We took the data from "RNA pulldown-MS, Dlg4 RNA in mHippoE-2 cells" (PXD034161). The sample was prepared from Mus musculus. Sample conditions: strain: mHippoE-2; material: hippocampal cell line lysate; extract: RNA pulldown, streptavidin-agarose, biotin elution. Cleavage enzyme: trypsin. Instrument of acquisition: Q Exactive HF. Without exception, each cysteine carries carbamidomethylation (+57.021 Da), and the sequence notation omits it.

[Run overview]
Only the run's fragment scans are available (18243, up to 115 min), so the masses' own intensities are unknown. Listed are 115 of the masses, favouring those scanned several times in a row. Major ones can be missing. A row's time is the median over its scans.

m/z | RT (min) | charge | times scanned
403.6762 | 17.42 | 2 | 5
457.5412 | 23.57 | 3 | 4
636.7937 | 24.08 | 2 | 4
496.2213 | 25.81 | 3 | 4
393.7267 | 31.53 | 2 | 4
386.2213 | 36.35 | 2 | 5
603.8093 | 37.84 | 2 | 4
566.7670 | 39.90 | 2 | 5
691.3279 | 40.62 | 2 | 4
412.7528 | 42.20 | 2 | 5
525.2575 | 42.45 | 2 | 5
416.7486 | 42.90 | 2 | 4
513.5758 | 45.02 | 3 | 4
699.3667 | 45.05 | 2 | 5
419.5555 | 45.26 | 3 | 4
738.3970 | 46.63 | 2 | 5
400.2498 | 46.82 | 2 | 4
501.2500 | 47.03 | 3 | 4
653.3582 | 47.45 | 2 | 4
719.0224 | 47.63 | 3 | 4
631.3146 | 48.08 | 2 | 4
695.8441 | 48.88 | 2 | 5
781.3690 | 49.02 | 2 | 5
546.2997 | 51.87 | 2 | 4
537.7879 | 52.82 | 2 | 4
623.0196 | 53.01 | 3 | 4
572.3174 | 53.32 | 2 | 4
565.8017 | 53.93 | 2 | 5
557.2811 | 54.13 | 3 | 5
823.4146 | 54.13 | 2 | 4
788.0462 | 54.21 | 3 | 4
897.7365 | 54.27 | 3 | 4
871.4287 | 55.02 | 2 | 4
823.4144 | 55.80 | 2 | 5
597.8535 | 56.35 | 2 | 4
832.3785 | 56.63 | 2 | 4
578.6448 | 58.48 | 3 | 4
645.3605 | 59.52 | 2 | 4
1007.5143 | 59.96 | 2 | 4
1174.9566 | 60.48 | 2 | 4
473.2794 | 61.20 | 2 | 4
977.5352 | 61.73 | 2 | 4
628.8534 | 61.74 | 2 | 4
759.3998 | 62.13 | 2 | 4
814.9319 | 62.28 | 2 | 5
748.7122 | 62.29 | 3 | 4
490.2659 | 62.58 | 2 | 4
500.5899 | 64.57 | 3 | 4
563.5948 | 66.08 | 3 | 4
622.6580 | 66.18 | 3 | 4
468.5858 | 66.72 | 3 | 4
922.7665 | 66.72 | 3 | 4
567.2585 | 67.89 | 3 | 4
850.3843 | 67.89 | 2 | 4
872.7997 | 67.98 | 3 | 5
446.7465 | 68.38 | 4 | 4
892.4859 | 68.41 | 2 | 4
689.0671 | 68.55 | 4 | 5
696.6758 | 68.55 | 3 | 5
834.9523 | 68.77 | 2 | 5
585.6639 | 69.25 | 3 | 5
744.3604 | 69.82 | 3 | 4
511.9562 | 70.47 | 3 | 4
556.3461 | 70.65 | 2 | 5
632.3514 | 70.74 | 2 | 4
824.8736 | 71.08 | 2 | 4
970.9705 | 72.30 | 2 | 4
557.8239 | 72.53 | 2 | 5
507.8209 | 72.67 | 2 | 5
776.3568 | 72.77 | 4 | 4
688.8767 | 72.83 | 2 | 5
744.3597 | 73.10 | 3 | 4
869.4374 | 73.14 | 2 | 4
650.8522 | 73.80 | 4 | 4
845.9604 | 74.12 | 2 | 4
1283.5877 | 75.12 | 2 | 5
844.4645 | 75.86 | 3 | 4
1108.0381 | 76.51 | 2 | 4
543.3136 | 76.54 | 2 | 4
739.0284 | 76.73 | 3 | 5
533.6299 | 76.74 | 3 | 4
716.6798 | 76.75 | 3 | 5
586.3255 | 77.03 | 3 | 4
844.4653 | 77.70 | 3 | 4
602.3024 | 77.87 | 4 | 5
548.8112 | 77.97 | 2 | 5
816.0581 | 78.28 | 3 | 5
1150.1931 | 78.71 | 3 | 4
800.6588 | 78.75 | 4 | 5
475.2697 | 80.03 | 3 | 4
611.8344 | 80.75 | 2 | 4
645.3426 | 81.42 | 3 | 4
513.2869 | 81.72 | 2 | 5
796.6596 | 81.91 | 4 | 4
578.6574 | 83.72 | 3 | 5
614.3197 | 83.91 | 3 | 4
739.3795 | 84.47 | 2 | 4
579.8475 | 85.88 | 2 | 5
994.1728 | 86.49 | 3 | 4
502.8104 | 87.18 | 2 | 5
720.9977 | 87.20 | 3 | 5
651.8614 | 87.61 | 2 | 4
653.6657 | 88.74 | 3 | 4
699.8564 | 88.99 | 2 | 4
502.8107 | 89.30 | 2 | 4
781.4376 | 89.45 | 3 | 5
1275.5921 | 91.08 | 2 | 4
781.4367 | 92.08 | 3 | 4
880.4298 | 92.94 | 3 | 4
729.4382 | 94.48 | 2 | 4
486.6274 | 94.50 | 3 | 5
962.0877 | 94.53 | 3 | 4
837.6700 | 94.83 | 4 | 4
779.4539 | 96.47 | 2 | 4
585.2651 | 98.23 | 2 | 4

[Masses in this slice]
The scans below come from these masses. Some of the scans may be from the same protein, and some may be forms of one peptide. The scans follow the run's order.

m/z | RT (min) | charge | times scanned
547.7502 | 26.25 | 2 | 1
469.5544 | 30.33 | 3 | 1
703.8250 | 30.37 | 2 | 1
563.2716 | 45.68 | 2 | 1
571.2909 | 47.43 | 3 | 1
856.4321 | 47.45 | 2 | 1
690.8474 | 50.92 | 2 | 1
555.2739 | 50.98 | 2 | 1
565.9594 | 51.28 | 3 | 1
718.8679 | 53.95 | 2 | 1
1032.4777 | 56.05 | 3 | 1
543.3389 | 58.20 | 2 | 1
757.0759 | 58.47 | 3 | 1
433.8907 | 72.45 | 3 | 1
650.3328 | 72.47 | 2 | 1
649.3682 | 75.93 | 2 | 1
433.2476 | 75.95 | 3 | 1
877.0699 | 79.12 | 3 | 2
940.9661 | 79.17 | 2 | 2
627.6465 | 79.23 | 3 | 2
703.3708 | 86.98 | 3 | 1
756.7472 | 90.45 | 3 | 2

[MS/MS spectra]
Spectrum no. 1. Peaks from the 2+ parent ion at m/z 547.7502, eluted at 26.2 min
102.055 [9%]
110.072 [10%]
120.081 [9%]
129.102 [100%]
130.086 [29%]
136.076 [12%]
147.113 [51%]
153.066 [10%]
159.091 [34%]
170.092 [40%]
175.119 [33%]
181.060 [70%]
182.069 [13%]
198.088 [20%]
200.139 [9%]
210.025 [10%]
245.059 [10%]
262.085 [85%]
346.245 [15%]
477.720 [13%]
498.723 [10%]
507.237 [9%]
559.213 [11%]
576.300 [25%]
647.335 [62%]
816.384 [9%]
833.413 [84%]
Matched peaks: y1-H2O 129.10 | y1-NH3 130.09 | y1 147.11 | imm. W 159.09 | b2-CH4SO 198.09 | internal AK 200.14 | b2-NH3 245.06 | b2 262.09 | y3 346.25 | y5 576.30 | y6 647.34 | y7-NH3 816.38 | y7 833.41
Top hit: NM(+15.99)WADDAKK, probability 99%

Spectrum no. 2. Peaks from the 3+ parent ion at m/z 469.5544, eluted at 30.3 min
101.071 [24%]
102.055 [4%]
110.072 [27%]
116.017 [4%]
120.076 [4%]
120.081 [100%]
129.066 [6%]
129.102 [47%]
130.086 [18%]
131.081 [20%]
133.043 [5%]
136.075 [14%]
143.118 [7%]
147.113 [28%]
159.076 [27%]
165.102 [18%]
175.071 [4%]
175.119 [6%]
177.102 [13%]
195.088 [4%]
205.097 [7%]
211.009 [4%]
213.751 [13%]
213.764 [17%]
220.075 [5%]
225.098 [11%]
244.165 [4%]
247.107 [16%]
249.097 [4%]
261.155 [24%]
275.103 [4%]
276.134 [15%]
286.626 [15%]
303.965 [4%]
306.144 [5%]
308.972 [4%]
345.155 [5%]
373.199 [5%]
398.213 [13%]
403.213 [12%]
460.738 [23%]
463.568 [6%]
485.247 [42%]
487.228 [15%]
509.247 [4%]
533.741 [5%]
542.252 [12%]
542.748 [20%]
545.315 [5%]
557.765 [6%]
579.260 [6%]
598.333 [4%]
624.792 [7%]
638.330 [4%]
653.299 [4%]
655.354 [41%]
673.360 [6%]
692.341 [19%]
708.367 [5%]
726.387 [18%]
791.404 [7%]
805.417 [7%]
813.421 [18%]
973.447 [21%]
Matched peaks: imm. Q 101.07 | imm. H 110.07 | imm. F 120.08 | internal AG 129.07 | y1-H2O 129.10 | y1-NH3 130.09 | y2++ 131.08 | imm. C(cam) 133.04 | y1 147.11 | b2 159.08 | internal GF-CO 177.10 | internal GF 205.10 | internal SH 225.10 | y2 261.16 | internal FQ 276.13 | b3 306.14 | y3 398.21 | y4 485.25 | y9++ 487.23 | y10-H2O++ 542.25 | y10-NH3++ 542.75 | y5 598.33 | y11++ 624.79 | y6-NH3 638.33 | y12++ 653.30 | y6 655.35 | y7 726.39 | y8 813.42 | y9 973.45
Top hit: TGFQCSAGISHNK, probability 99%

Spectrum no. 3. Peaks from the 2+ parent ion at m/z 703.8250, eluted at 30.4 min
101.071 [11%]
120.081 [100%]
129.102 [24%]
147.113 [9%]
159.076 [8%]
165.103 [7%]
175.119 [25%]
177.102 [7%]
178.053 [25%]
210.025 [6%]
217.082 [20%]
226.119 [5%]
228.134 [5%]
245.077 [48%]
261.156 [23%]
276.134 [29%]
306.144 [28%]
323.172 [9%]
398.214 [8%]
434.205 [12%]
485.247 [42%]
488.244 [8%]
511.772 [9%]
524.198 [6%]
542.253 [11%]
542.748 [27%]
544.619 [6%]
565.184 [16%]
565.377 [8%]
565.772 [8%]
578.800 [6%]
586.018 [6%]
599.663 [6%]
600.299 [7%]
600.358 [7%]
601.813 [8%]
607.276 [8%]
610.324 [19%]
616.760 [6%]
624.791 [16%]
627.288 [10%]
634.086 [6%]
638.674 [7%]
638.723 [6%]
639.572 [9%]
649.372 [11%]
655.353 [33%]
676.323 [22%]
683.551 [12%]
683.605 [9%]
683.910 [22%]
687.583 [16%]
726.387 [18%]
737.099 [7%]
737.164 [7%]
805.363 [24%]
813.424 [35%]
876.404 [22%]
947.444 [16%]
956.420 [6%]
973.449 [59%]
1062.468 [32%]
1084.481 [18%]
Same neutral mass as scan 2, in a different charge state and at about the same time. Shared peaks include that scan's y2, y3, y4, y6, y7, y8, y9 and y11++.
Matched peaks: imm. Q 101.07 | imm. F 120.08 | y1-H2O 129.10 | y1 147.11 | b2 159.08 | y2 261.16 | internal FQ 276.13 | b3 306.14 | y3 398.21 | b4 434.21 | y4 485.25 | y10-H2O++ 542.25 | y10-NH3++ 542.75 | y11++ 624.79 | y6 655.35 | y7 726.39 | y8 813.42 | y9-NH3 956.42 | y9 973.45 | y10-NH3 1084.48
Top hit: TGFQCSAGISHNK, probability 99%

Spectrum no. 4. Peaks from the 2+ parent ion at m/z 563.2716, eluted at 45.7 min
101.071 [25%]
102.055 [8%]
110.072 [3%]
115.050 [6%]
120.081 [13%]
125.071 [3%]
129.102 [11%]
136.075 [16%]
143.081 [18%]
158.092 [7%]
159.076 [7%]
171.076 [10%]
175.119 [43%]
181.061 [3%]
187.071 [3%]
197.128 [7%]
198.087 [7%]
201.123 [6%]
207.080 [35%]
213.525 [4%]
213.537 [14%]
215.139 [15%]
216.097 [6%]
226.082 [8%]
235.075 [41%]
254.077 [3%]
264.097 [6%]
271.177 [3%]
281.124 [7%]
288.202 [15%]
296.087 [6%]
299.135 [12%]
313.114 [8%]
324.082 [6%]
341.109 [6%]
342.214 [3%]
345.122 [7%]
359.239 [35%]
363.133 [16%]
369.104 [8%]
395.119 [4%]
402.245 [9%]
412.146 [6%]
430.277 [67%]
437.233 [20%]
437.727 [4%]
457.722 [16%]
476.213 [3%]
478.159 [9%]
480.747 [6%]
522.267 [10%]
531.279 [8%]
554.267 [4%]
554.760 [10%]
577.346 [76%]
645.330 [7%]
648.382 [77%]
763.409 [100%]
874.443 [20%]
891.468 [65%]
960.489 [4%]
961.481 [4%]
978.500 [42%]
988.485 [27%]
Matched peaks: imm. Q 101.07 | imm. F 120.08 | internal AA 143.08 | y1-NH3 158.09 | internal DA-CO 159.08 | b2-CH4SO 171.08 | y1 175.12 | internal DA 187.07 | internal SQ-H2O 198.09 | a2 207.08 | internal SQ 216.10 | b2 235.08 | y2-NH3 271.18 | y2 288.20 | b3-CH4SO 299.14 | y3-NH3 342.21 | b3-H2O 345.12 | y3 359.24 | b3 363.13 | y4 430.28 | y8-H2O++ 437.23 | y8-NH3++ 437.73 | b4 478.16 | y9-H2O++ 480.75 | p-H2O++ 554.27 | p-NH3++ 554.76 | y5 577.35 | y6 648.38 | y7 763.41 | y8-NH3 874.44 | y8 891.47 | y9-H2O 960.49 | y9-NH3 961.48 | y9 978.50
Top hit: M(+15.99)SQDAFAAIR, probability 99%

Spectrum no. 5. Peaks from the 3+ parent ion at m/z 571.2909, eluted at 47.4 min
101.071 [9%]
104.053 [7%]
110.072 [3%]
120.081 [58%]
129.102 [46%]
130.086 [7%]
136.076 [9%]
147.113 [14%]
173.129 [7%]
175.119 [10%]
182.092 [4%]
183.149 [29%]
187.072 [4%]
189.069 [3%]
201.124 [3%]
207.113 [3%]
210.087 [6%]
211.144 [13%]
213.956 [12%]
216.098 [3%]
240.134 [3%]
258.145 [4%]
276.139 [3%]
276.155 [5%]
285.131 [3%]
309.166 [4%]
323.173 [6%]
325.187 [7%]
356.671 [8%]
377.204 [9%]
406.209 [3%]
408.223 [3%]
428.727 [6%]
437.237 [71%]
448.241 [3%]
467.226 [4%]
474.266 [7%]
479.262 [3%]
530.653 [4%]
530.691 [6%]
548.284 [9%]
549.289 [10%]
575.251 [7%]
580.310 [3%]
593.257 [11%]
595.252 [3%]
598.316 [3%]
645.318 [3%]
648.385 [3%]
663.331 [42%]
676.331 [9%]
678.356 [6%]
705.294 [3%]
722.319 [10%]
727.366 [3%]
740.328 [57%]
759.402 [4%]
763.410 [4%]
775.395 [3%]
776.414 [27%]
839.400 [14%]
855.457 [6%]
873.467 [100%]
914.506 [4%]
Matched peaks: imm. M 104.05 | imm. F 120.08 | y1-H2O 129.10 | y1-NH3 130.09 | y1 147.11 | internal PL-CO 183.15 | internal PL 211.14 | internal NT 216.10 | y2-H2O 258.15 | b2 276.14 | y2 276.16 | internal PLN 325.19 | y3 377.20 | y8-NH3++ 428.73 | y8++ 437.24 | y4 448.24 | y5 549.29 | b5-H2O 575.25 | b5 593.26 | internal PLNTAT 598.32 | y6-H2O 645.32 | y6 663.33 | b6-CH4SO 676.33 | b6-H2O 722.32 | b6 740.33 | b7-CH4SO 775.40 | y7 776.41 | b7 839.40 | y8-H2O 855.46 | y8 873.47
Top hit: M(+15.99)KETSFVPLNTATEK, probability 99%

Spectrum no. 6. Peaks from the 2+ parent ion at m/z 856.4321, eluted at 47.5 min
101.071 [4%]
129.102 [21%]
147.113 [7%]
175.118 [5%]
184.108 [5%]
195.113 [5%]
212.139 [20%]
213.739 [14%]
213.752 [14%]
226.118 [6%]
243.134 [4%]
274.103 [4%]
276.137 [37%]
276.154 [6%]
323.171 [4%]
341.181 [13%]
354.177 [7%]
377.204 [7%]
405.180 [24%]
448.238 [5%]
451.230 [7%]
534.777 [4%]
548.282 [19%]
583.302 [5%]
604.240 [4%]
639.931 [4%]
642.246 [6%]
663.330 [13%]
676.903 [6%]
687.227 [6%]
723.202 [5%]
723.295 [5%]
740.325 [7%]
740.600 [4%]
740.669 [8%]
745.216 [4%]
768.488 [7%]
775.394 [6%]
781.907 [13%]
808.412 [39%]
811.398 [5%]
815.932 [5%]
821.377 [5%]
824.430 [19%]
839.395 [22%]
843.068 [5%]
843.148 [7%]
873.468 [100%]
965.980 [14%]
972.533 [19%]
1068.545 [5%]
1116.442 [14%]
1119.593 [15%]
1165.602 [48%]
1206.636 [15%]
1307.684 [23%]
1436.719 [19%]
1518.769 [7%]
Same neutral mass as scan 5, at another charge and at about the same time. The peaks in common include scan 5's b6, b7, y1, y2, y3, y4, y6 and y8.
Matched peaks: y1-H2O 129.10 | y1 147.11 | b2-CH4SO 212.14 | b2 276.14 | y2 276.15 | b3-CH4SO 341.18 | y3 377.20 | b3 405.18 | y4 448.24 | y6 663.33 | b6-NH3 723.30 | b6 740.33 | b7-CH4SO 775.39 | a7 811.40 | b7-H2O 821.38 | p-CH4SO++ 824.43 | b7 839.40 | y8 873.47 | y9 972.53 | y10 1119.59 | y11 1206.64 | y12 1307.68 | b13 1436.72
Top hit: M(+15.99)KETSFVPLNTATEK, probability 99%

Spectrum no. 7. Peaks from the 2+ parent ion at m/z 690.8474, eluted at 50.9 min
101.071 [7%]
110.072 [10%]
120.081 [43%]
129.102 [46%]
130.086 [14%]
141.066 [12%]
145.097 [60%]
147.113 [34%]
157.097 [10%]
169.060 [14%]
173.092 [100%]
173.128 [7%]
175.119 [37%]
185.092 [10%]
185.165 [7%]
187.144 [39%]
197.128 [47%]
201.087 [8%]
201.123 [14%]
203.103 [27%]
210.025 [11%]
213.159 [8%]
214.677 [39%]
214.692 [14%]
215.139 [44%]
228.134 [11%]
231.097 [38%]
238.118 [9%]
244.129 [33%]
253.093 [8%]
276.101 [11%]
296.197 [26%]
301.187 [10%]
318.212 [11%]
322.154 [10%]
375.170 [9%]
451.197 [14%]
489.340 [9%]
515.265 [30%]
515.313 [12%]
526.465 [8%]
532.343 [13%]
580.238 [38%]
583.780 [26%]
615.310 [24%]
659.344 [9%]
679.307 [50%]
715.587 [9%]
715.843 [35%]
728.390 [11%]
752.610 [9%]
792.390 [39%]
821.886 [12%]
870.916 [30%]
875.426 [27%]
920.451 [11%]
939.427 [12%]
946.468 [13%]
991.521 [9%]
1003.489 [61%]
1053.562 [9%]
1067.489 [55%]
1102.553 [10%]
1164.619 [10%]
Matched peaks: y1 175.12 | a2 187.14 | b2-H2O 197.13 | b2 215.14 | internal VGA 228.13 | internal GAM(+15.99) 276.10 | b3-H2O 296.20 | y2 322.15 | internal VGAM(+15.99) 375.17 | y3 451.20 | y4 580.24 | y10++ 583.78 | y5-CH4SO 615.31 | y5 679.31 | y6-CH4SO 728.39 | y6 792.39 | y7-CH4SO 875.43 | y7 939.43 | y8-CH4SO 946.47 | y9-CH4SO 1003.49 | y9 1067.49 | y10-CH4SO 1102.55
Top hit: LTVGAM(+15.99)IVEEM(+15.99)R, probability 99%

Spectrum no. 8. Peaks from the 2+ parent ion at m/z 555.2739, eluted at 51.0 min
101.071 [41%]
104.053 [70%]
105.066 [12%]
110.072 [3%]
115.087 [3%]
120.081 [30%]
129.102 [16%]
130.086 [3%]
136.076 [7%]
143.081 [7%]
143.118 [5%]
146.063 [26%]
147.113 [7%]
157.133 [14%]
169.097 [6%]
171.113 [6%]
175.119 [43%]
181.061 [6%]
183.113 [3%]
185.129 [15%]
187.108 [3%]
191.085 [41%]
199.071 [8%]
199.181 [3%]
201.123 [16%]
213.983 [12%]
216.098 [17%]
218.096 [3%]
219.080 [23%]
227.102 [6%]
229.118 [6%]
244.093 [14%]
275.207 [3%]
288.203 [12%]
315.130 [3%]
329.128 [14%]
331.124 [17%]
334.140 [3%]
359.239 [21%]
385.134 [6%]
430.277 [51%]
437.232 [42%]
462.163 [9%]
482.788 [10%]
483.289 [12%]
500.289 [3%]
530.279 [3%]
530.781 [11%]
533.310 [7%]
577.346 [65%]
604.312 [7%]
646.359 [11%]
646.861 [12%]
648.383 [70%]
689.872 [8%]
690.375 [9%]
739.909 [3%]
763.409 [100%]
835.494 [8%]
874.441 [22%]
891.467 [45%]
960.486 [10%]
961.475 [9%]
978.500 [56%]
Relative to scan 4, the neutral mass is about 16.00 Da lighter. Recurring here: that scan's y2, y3, y4, y5, y6, y7, y8 and y9. Moved by the same mass: scan 4's b2 to 219.08, b4 to 462.16.
Matched peaks: imm. Q 101.07 | imm. M 104.05 | internal AA-CO 115.09 | imm. F 120.08 | internal AA 143.08 | internal AI-CO 157.13 | y1 175.12 | internal AI 185.13 | a2 191.09 | internal SQ 216.10 | b2 219.08 | internal QD 244.09 | y2 288.20 | internal QDA 315.13 | b3-H2O 329.13 | internal SQD 331.12 | internal DAF 334.14 | y3 359.24 | y4 430.28 | y8-H2O++ 437.23 | b4 462.16 | y5 577.35 | y6 648.38 | y7 763.41 | y8-NH3 874.44 | y8 891.47 | y9-H2O 960.49 | y9-NH3 961.48 | y9 978.50
Top hit: MSQDAFAAIR, probability 99%

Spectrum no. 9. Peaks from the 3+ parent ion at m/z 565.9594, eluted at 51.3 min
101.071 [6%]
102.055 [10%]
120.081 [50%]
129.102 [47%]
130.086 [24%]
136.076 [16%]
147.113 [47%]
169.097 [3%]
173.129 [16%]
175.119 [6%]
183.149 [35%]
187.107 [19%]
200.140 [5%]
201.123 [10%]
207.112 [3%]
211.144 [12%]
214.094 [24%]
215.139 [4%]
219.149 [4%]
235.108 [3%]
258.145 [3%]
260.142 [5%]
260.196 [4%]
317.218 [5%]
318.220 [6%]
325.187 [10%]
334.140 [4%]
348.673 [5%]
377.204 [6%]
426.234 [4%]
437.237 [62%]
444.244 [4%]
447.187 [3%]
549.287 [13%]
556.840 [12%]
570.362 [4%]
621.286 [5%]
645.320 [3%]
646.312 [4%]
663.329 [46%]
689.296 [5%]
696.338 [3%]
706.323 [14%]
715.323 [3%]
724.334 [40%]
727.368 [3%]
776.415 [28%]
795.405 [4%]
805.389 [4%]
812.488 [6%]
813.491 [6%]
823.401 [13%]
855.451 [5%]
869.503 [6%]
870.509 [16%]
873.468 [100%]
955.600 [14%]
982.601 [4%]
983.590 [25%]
Against scan 6, the neutral mass is about 15.99 Da lighter. Shared peaks include that scan's y1, y3, y6 and y8. Shifted by that mass: that scan's b2 to 260.14, b6 to 724.33, b7 to 823.40.
Matched peaks: imm. E 102.06 | imm. F 120.08 | y1-H2O 129.10 | y1-NH3 130.09 | y1 147.11 | internal PL-CO 183.15 | internal SF-CO 207.11 | internal PL 211.14 | internal SF 235.11 | y2-H2O 258.15 | b2 260.14 | internal PLN 325.19 | y3 377.20 | internal PLNT 426.23 | y8++ 437.24 | y5 549.29 | y6-H2O 645.32 | y6 663.33 | a6 696.34 | b6-H2O 706.32 | b6 724.33 | y7 776.42 | a7 795.41 | b7-H2O 805.39 | b7 823.40 | y8-H2O 855.45 | y8 873.47
Top hit: MKETSFVPLNTATEK, probability 99%

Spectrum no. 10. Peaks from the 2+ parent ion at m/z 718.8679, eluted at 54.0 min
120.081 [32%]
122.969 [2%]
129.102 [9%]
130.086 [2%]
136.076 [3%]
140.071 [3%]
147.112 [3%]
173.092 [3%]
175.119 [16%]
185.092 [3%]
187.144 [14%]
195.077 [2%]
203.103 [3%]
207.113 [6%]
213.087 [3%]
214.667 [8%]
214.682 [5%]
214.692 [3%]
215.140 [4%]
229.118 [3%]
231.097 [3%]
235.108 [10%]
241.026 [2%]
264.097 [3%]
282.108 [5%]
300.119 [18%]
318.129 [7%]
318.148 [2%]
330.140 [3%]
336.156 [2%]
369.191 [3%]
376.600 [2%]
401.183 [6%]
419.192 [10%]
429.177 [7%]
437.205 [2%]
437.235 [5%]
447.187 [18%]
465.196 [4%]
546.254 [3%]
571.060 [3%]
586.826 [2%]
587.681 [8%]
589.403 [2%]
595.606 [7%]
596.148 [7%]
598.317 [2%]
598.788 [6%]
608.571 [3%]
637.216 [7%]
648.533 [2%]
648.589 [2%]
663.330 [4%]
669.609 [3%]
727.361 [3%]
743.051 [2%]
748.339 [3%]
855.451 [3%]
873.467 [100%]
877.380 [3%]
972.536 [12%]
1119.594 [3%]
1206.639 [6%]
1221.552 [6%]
Relative to scan 9, the neutral mass is about 259.14 Da lighter. Recurring here: that scan's y1, y6, y8 and y8++. Shifted by that mass: scan 9's b6 to 465.20 (b4 here).
Matched peaks: imm. F 120.08 | y1-H2O 129.10 | y1-NH3 130.09 | y1 147.11 | internal TA 173.09 | a2 203.10 | internal SF-CO 207.11 | b2-H2O 213.09 | b2 231.10 | internal SF 235.11 | b3-H2O 300.12 | b3 318.13 | internal TSF 336.16 | a4 437.21 | y8++ 437.24 | b4-H2O 447.19 | b4 465.20 | b5-H2O 546.25 | internal PLNTAT 598.32 | y6 663.33 | y8-H2O 855.45 | y8 873.47 | y9 972.54 | y10 1119.59 | y11 1206.64
Top hit: ETSFVPLNTATEK, probability 99%

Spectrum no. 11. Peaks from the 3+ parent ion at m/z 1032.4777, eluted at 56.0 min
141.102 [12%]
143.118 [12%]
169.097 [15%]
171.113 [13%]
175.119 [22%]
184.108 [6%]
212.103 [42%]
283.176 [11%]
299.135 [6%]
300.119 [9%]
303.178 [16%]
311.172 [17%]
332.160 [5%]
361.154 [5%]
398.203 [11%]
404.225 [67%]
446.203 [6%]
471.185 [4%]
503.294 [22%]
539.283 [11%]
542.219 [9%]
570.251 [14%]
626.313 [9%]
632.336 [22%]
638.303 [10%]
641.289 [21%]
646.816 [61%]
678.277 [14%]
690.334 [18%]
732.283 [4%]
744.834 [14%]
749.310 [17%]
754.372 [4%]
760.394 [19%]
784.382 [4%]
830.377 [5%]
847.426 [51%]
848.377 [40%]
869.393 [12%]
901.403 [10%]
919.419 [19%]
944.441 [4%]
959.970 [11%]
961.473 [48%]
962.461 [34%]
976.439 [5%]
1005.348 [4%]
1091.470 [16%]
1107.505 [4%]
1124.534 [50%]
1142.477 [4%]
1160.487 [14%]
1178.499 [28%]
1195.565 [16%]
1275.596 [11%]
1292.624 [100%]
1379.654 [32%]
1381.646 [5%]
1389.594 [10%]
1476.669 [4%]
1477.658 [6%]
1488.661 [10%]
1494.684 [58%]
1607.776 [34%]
Matched peaks: internal PA-CO 141.10 | a2 143.12 | internal PA 169.10 | b2 171.11 | y1 175.12 | internal PN-CO 184.11 | internal PN 212.10 | internal SPN 299.14 | internal DSP 300.12 | y2 303.18 | internal PNV 311.17 | internal PAY 332.16 | internal M(+15.99)NV 361.15 | internal SPNV 398.20 | y3 404.23 | internal PAYN 446.20 | y4 503.29 | internal PNVLD 539.28 | internal PNVLDS 626.31 | y5 632.34 | y11-NH3++ 638.30 | y11++ 646.82 | y12++ 690.33 | b7-NH3 732.28 | b7 749.31 | y6 760.39 | b8-CH4SO 784.38 | b8-H2O 830.38 | y7 847.43 | b8 848.38 | b9-H2O 901.40 | b9 919.42 | y8-NH3 944.44 | y8 961.47 | b10 976.44 | b11 1091.47 | y9-NH3 1107.51 | y9 1124.53 | b12-H2O 1160.49 | b12 1178.50 | y10 1195.57 | y11-NH3 1275.60 | y11 1292.62 | y12 1379.65 | b14 1389.59 | y13-H2O 1476.67 | y13-NH3 1477.66 | b15 1488.66 | y13 1494.68 | y14 1607.78
Top hit: AVSTEM(+15.99)NVAGDSPNVLDSPAYNSQEVTQR, probability 99%

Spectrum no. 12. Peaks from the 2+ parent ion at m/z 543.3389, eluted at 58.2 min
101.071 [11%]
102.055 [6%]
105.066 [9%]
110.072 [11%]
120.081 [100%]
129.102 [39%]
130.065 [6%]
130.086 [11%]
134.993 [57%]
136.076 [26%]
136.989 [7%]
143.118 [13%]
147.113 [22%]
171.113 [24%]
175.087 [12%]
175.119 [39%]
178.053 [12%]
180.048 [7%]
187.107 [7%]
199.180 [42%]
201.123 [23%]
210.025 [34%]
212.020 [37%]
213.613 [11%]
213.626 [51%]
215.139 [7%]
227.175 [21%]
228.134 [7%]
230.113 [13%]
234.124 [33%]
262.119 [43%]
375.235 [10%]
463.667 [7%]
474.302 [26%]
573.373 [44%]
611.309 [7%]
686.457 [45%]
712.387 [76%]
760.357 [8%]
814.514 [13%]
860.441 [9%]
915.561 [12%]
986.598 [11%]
Matched peaks: imm. Q 101.07 | a2 143.12 | b2 171.11 | y1 175.12 | y3 375.24 | y4 474.30 | y5 573.37 | y6 686.46 | y7 814.51 | y8 915.56 | y9 986.60
Top hit: VATQLVVSIR, probability 99%

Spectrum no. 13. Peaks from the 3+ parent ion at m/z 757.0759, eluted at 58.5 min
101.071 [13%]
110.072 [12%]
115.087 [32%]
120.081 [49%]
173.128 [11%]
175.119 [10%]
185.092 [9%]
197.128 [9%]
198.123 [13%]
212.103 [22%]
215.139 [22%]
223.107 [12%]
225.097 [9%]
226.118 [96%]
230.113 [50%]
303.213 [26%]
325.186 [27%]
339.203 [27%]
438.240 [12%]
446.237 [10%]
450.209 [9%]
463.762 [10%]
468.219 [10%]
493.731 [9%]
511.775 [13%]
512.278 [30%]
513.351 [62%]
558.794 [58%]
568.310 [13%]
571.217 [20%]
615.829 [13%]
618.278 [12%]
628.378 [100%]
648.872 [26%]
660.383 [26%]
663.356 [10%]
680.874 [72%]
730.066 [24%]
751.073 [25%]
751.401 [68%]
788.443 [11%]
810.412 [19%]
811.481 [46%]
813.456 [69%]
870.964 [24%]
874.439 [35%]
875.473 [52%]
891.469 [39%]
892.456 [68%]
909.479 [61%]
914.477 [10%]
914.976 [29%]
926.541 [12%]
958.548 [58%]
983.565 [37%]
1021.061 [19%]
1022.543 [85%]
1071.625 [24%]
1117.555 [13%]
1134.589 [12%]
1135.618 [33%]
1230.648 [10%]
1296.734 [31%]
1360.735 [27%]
Matched peaks: a1 101.07 | imm. H 110.07 | imm. F 120.08 | internal VP 197.13 | internal PQ-CO 198.12 | b2-H2O 212.10 | internal TL 215.14 | internal SH 225.10 | internal PQ 226.12 | b2 230.11 | y2 303.21 | b3-H2O 325.19 | internal PQL 339.20 | y7++ 438.24 | b9-H2O++ 446.24 | y8++ 511.78 | y4 513.35 | b11-H2O++ 558.79 | y9++ 568.31 | b12-NH3++ 615.83 | y11-CH4SO++ 648.87 | y5 660.38 | y11++ 680.87 | p-H2O+++ 751.07 | p-NH3+++ 751.40 | y6 788.44 | b8 810.41 | y7-CH4SO 811.48 | y15++ 870.96 | y7 875.47 | b9-H2O 891.47 | b9-NH3 892.46 | b9 909.48 | y16++ 914.48 | y8-CH4SO 958.55 | y8 1022.54 | y9-CH4SO 1071.63 | b11-NH3 1117.56 | b11 1134.59 | y9 1135.62 | b12-NH3 1230.65 | y11-CH4SO 1296.73 | y11 1360.74
Top hit: QTLVSHGSVPQLFSQM(+15.99)PIRK, probability 99%

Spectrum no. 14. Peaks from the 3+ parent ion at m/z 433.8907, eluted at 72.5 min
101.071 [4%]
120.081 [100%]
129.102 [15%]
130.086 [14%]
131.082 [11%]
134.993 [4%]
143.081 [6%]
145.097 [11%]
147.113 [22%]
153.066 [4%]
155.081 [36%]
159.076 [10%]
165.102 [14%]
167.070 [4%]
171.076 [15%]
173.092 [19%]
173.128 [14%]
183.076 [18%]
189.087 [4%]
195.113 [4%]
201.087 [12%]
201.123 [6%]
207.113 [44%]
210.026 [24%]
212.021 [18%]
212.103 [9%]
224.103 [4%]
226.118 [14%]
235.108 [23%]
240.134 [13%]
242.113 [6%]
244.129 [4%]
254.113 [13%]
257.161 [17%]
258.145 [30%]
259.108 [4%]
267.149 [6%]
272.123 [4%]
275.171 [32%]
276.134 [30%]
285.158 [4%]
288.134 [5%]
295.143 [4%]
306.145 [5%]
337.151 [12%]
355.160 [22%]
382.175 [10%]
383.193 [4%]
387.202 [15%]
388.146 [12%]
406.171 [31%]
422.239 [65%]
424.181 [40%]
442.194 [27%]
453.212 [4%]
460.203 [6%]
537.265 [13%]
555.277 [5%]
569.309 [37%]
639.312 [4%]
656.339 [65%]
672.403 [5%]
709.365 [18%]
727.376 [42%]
Matched peaks: imm. Q 101.07 | imm. F 120.08 | y1-H2O 129.10 | y1-NH3 130.09 | internal AS-CO 131.08 | internal AA 143.08 | y1 147.11 | internal AS 159.08 | internal TS-H2O 171.08 | a2 173.09 | internal SL-CO 173.13 | b2-H2O 183.08 | internal TS 189.09 | b2 201.09 | internal SL 201.12 | internal SF-CO 207.11 | internal SF 235.11 | a3 244.13 | b3-H2O 254.11 | y2-H2O 257.16 | y2-NH3 258.15 | internal FF-CO 267.15 | b3 272.12 | y2 275.17 | internal FQ 276.13 | y4++ 285.16 | internal ASF-H2O 288.13 | internal FF 295.14 | internal ASF 306.15 | b4-H2O 355.16 | internal SFF 382.18 | y3 422.24 | b5-H2O 442.19 | internal ASFF 453.21 | b5 460.20 | b6-H2O 555.28 | y4 569.31 | y5-NH3 639.31 | y5 656.34 | y6-H2O 709.37 | y6 727.38
Top hit: EAATSLASFFQK, probability 99%

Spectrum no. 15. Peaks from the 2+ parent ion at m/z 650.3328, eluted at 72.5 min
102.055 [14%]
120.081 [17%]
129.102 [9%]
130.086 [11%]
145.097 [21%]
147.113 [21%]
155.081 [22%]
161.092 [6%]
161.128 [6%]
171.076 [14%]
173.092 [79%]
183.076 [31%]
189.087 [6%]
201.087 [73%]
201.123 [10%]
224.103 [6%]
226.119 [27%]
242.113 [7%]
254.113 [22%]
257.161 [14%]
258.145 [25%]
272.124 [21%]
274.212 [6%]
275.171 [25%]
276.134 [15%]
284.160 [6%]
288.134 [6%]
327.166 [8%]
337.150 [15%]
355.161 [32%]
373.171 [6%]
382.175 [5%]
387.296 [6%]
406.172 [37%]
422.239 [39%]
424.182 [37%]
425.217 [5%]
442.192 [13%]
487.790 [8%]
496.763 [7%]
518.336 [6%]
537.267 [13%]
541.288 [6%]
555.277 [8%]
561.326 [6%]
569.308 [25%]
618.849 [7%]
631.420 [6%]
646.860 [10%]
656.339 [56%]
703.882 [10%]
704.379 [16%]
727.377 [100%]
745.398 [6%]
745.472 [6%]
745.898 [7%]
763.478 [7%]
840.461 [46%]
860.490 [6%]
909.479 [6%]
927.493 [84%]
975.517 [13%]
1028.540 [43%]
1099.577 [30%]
The same neutral mass as scan 14, at another charge and at about the same time. Recurring here: that scan's b2, b3, y1, y2, y3, y4, y5 and y6.
Matched peaks: a1 102.06 | imm. F 120.08 | y1-H2O 129.10 | y1-NH3 130.09 | y1 147.11 | internal TS-CO 161.09 | internal TS-H2O 171.08 | a2 173.09 | b2-H2O 183.08 | internal TS 189.09 | b2 201.09 | internal SL 201.12 | b3-H2O 254.11 | y2-H2O 257.16 | y2-NH3 258.15 | b3 272.12 | y2 275.17 | internal FQ 276.13 | b4-H2O 355.16 | b4 373.17 | internal SFF 382.18 | y3 422.24 | b5-H2O 442.19 | y10-H2O++ 541.29 | b6-H2O 555.28 | y4 569.31 | y5 656.34 | y6 727.38 | y7 840.46 | y8-H2O 909.48 | y8 927.49 | y9 1028.54 | y10 1099.58
Top hit: EAATSLASFFQK, probability 99%

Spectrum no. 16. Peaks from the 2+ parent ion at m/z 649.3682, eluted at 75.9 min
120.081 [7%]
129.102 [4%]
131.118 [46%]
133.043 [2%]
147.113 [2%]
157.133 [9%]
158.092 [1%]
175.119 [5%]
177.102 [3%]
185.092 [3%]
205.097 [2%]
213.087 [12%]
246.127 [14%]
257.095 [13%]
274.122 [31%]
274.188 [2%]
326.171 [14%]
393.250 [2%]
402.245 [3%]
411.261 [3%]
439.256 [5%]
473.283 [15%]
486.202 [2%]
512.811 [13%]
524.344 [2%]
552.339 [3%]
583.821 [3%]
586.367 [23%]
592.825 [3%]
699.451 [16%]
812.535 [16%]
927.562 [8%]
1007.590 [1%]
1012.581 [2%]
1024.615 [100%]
Matched peaks: imm. C(cam) 133.04 | y1-NH3 158.09 | y1 175.12 | internal PD-CO 185.09 | internal PD 213.09 | a2 246.13 | b2 274.12 | y2 274.19 | internal PDL 326.17 | y3 402.25 | internal PDLL 439.26 | y4 473.28 | b4 486.20 | y9++ 512.81 | internal PDLLL 552.34 | y10-H2O++ 583.82 | y5 586.37 | y10++ 592.83 | y6 699.45 | y7 812.54 | y8 927.56 | y9-NH3 1007.59 | y9 1024.62
Top hit: LCPDLLLAQVR, probability 99%

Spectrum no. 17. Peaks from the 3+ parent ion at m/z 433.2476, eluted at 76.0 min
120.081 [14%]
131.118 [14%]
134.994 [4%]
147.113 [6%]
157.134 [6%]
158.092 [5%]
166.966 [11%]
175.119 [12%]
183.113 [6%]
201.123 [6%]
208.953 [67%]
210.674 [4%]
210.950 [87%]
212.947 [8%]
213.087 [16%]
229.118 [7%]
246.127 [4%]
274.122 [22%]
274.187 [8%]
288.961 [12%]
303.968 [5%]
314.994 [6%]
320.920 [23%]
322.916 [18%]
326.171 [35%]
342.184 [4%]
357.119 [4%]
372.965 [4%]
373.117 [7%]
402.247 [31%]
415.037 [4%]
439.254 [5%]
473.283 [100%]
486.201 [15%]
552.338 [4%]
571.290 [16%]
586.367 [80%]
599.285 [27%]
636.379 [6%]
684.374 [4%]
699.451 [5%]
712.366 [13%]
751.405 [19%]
The same neutral mass as scan 16, at another charge and at about the same time. Shared peaks include that scan's b2, b4, y1, y2, y3, y4, y5 and y6.
Matched peaks: y1-NH3 158.09 | y1 175.12 | internal DL-CO 201.12 | internal PD 213.09 | internal DL 229.12 | a2 246.13 | b2 274.12 | y2 274.19 | internal PDL 326.17 | internal CPD 373.12 | y3 402.25 | internal PDLL 439.25 | y4 473.28 | b4 486.20 | internal PDLLL 552.34 | a5 571.29 | y5 586.37 | b5 599.29 | a6 684.37 | y6 699.45 | b6 712.37
Top hit: LCPDLLLAQVR, probability 99%

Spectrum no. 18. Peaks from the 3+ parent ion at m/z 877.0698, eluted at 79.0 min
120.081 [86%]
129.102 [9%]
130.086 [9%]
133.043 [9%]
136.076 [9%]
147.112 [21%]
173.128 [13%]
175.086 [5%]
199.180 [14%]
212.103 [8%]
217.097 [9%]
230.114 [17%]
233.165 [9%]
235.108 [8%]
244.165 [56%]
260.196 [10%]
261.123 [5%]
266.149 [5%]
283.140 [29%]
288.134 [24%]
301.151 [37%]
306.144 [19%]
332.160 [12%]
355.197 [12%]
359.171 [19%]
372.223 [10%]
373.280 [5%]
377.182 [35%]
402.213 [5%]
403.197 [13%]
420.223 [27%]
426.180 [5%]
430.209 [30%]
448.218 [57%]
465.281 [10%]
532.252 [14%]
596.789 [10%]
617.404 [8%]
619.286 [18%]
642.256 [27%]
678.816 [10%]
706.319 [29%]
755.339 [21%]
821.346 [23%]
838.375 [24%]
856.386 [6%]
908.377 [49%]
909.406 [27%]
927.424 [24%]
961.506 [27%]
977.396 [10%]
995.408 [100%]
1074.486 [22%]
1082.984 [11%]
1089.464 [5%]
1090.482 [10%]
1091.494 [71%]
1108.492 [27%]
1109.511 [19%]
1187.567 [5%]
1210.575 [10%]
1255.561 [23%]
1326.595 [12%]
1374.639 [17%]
Matched peaks: imm. F 120.08 | y1-H2O 129.10 | y1-NH3 130.09 | imm. C(cam) 133.04 | y1 147.11 | internal SAA-H2O 212.10 | b2-H2O 217.10 | internal SAA 230.11 | b2 235.11 | y2 244.17 | internal APP 266.15 | b3-H2O 288.13 | internal SAAA 301.15 | b3 306.14 | y3-NH3 355.20 | b4-H2O 359.17 | y3 372.22 | b4 377.18 | a5 420.22 | internal PPAC 426.18 | b5-H2O 430.21 | b5 448.22 | y4 532.25 | y5 619.29 | internal PPACTD 642.26 | y6 706.32 | y7 821.35 | y8 908.38 | y9-H2O 977.40 | y9 995.41 | y20-NH3++ 1082.98 | b11 1089.46 | y10-H2O 1090.48 | y20++ 1091.49 | y10 1108.49 | y11 1255.56 | y12 1326.60 | b14 1374.64
Top hit: FSAAAPPACTDITAFLSSDSSCQPK, probability 99%

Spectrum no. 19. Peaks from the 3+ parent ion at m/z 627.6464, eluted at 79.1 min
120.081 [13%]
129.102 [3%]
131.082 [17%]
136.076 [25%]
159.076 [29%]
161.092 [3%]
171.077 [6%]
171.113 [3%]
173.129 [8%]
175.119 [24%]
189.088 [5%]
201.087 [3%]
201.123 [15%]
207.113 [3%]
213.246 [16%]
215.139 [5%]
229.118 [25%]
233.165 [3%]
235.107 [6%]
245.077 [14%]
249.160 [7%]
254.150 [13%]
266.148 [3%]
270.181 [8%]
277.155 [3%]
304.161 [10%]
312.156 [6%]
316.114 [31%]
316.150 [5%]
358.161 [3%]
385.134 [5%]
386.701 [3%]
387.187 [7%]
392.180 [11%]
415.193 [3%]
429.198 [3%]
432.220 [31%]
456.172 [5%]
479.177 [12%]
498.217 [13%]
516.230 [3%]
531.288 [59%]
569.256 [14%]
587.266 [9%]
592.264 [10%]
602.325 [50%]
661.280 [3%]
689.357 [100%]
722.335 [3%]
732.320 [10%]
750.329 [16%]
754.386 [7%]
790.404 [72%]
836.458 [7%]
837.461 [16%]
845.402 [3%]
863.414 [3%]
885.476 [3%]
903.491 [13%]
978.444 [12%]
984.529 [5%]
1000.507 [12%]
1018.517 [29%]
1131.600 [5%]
Matched peaks: a2 131.08 | imm. Y 136.08 | b2 159.08 | internal TS-CO 161.09 | internal TS-H2O 171.08 | internal AV 171.11 | internal SI-CO 173.13 | y1 175.12 | internal TS 189.09 | internal EA 201.09 | internal SI 201.12 | internal AY-CO 207.11 | internal LT 215.14 | internal ID 229.12 | internal AY 235.11 | internal DE 245.08 | internal YI-CO 249.16 | b3-H2O 254.15 | y4++ 266.15 | internal YI 277.16 | y2 304.16 | internal DEA 316.11 | internal SID 316.15 | internal IDE 358.16 | y7-H2O++ 386.70 | b4 387.19 | internal YID 392.18 | y3-NH3 415.19 | internal IDEA 429.20 | y3 432.22 | internal DEAY 479.18 | b5-H2O 498.22 | b5 516.23 | y4 531.29 | b6-H2O 569.26 | b6 587.27 | y5 602.33 | y6 689.36 | a7 722.34 | b7-H2O 732.32 | b7 750.33 | y7 790.40 | b8-H2O 845.40 | b8 863.41 | y8-H2O 885.48 | y8 903.49 | b9 978.44 | y9-H2O 1000.51 | y9 1018.52 | y10 1131.60
Top hit: ASIDEAYIDLTSAVQER, probability 99%

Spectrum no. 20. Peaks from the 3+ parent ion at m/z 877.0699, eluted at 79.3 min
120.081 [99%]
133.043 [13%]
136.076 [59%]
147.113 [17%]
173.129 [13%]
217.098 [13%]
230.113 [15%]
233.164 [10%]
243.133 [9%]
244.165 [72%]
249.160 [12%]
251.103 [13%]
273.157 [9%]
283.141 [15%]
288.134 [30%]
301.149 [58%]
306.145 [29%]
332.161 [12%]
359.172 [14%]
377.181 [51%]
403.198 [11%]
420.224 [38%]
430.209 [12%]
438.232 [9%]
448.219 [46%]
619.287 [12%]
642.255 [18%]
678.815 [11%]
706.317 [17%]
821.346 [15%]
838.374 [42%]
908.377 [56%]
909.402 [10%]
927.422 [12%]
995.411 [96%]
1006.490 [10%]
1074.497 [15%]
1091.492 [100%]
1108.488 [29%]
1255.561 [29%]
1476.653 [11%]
Same precursor as scan 18 and at about the same time. The peaks in common include scan 18's y5, y6, y7, y8, y9, y10, y11 and y20++.
Matched peaks: imm. F 120.08 | imm. C(cam) 133.04 | y1 147.11 | b2-H2O 217.10 | internal SAA 230.11 | y2 244.17 | b3-H2O 288.13 | internal SAAA 301.15 | b3 306.15 | b4-H2O 359.17 | b4 377.18 | a5 420.22 | b5-H2O 430.21 | b5 448.22 | y5 619.29 | internal PPACTD 642.26 | y6 706.32 | y7 821.35 | y8 908.38 | y9 995.41 | y20++ 1091.49 | y10 1108.49 | y11 1255.56
Top hit: FSAAAPPACTDITAFLSSDSSCQPK, probability 99%

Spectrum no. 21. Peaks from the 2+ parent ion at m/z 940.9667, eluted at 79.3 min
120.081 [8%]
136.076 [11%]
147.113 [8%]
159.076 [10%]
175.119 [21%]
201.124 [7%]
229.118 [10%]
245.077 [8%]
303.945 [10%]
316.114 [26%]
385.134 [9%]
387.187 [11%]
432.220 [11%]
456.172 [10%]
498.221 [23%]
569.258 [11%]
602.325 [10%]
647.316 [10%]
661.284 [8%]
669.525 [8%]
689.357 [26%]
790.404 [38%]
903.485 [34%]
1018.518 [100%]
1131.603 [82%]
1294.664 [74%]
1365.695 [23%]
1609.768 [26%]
The same neutral mass as scan 19, at another charge and at about the same time. Shared peaks include that scan's y1, y3, y5, y6, y7, y8, y9 and y10.
Matched peaks: imm. Y 136.08 | b2 159.08 | y1 175.12 | internal SI 201.12 | internal ID 229.12 | internal DE 245.08 | internal DEA 316.11 | b4 387.19 | y3 432.22 | b5-H2O 498.22 | b6-H2O 569.26 | y5 602.33 | y6 689.36 | y7 790.40 | y8 903.49 | y9 1018.52 | y10 1131.60 | y11 1294.66 | y12 1365.70 | y14 1609.77
Top hit: ASIDEAYIDLTSAVQER, probability 99%

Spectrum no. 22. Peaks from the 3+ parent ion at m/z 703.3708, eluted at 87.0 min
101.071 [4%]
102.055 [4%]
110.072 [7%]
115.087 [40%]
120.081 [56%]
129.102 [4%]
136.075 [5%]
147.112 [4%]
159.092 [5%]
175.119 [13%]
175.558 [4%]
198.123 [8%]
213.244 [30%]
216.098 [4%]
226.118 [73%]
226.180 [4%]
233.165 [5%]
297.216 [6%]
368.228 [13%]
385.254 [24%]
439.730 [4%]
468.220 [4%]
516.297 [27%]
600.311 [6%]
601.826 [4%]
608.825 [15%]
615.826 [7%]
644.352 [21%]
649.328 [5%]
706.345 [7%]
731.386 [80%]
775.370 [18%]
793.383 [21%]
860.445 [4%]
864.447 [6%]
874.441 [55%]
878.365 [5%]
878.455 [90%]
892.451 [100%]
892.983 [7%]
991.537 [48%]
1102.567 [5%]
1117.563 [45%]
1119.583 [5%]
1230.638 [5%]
Matched peaks: imm. Q 101.07 | imm. H 110.07 | imm. F 120.08 | y1 175.12 | internal PQ-CO 198.12 | internal SQ 216.10 | internal PQ 226.12 | y3-NH3 368.23 | y3 385.25 | y7++ 439.73 | y4 516.30 | y10-NH3++ 600.31 | y10++ 608.83 | b12++ 615.83 | y5 644.35 | b6 649.33 | b7 706.35 | y6 731.39 | b8-H2O 775.37 | b8 793.38 | y7-H2O 860.45 | b9-H2O 874.44 | y7 878.46 | b9 892.45 | y8 991.54 | y9-NH3 1102.57 | b11 1117.56 | y9 1119.58 | b12 1230.64
Top hit: (-17.03)-QTLVSHGSVPQLFSQMPIR, probability 99%

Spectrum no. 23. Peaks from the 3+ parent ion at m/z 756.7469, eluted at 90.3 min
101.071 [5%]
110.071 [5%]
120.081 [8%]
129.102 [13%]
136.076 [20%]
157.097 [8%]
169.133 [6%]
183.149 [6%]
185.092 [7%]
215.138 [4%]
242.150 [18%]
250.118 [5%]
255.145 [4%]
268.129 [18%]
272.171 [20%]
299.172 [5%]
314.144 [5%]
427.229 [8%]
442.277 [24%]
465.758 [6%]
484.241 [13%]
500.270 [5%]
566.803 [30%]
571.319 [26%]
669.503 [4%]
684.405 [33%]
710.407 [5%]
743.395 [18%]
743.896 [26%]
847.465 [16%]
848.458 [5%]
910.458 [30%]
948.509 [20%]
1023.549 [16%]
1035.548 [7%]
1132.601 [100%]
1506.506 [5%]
Matched peaks: imm. Q 101.07 | imm. Y 136.08 | internal PS-CO 157.10 | internal PS 185.09 | b2 242.15 | y2-NH3 255.15 | y2 272.17 | b3 299.17 | internal QGQ 314.14 | b4 427.23 | y4 442.28 | y8-H2O++ 465.76 | internal PISAD 484.24 | y10++ 566.80 | y5 571.32 | y6 684.41 | y7 847.47 | b9 910.46 | y8 948.51 | b10 1023.55 | y9 1035.55 | y10 1132.60
Top hit: LQGQPISADLLPSTYIEGLPR, probability 99%

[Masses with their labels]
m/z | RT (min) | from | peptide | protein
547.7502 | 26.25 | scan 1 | NM(+15.99)WADDAKK | Polh
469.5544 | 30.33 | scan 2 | TGFQCSAGISHNK | Polh
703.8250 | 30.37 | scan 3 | TGFQCSAGISHNK | Polh
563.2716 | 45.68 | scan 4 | M(+15.99)SQDAFAAIR | Polh
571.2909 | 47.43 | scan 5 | M(+15.99)KETSFVPLNTATEK | Polh
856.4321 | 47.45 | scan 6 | M(+15.99)KETSFVPLNTATEK | Polh
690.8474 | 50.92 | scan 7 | LTVGAM(+15.99)IVEEM(+15.99)R | Polh
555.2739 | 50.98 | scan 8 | MSQDAFAAIR | Polh
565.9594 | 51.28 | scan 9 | MKETSFVPLNTATEK | Polh
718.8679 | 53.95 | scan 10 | ETSFVPLNTATEK | Polh
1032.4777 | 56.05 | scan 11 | AVSTEM(+15.99)NVAGDSPNVLDSPAYNSQEVTQR | Polh
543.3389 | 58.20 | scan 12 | VATQLVVSIR | Polh
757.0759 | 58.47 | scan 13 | QTLVSHGSVPQLFSQM(+15.99)PIRK | Polh
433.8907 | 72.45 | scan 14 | EAATSLASFFQK | Polh
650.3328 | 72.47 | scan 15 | EAATSLASFFQK | Polh
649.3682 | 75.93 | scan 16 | LCPDLLLAQVR | Polh
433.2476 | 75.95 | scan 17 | LCPDLLLAQVR | Polh
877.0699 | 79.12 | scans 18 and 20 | FSAAAPPACTDITAFLSSDSSCQPK | Polh
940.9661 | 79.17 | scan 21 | ASIDEAYIDLTSAVQER | Polh
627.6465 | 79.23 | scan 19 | ASIDEAYIDLTSAVQER | Polh
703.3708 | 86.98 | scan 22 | (-17.03)-QTLVSHGSVPQLFSQMPIR | Polh
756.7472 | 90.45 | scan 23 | LQGQPISADLLPSTYIEGLPR | Polh

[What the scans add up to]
- Scans 1, 2, 3, 4, 5, 6, 7, 8, 9, 10, 11, 12, 13, 14, 15, 16, 17, 18, 19, 20, 21, 22 and 23: 15 peptides of DNA polymerase eta (Polh, Q9JJN0). These scans cover residues 62-81, 112-128, 132-152, 189-200, 207-219, 234-253, 361-370, 394-403, 428-452, 474-485, 492-506 and 580-608 of its 694 residues.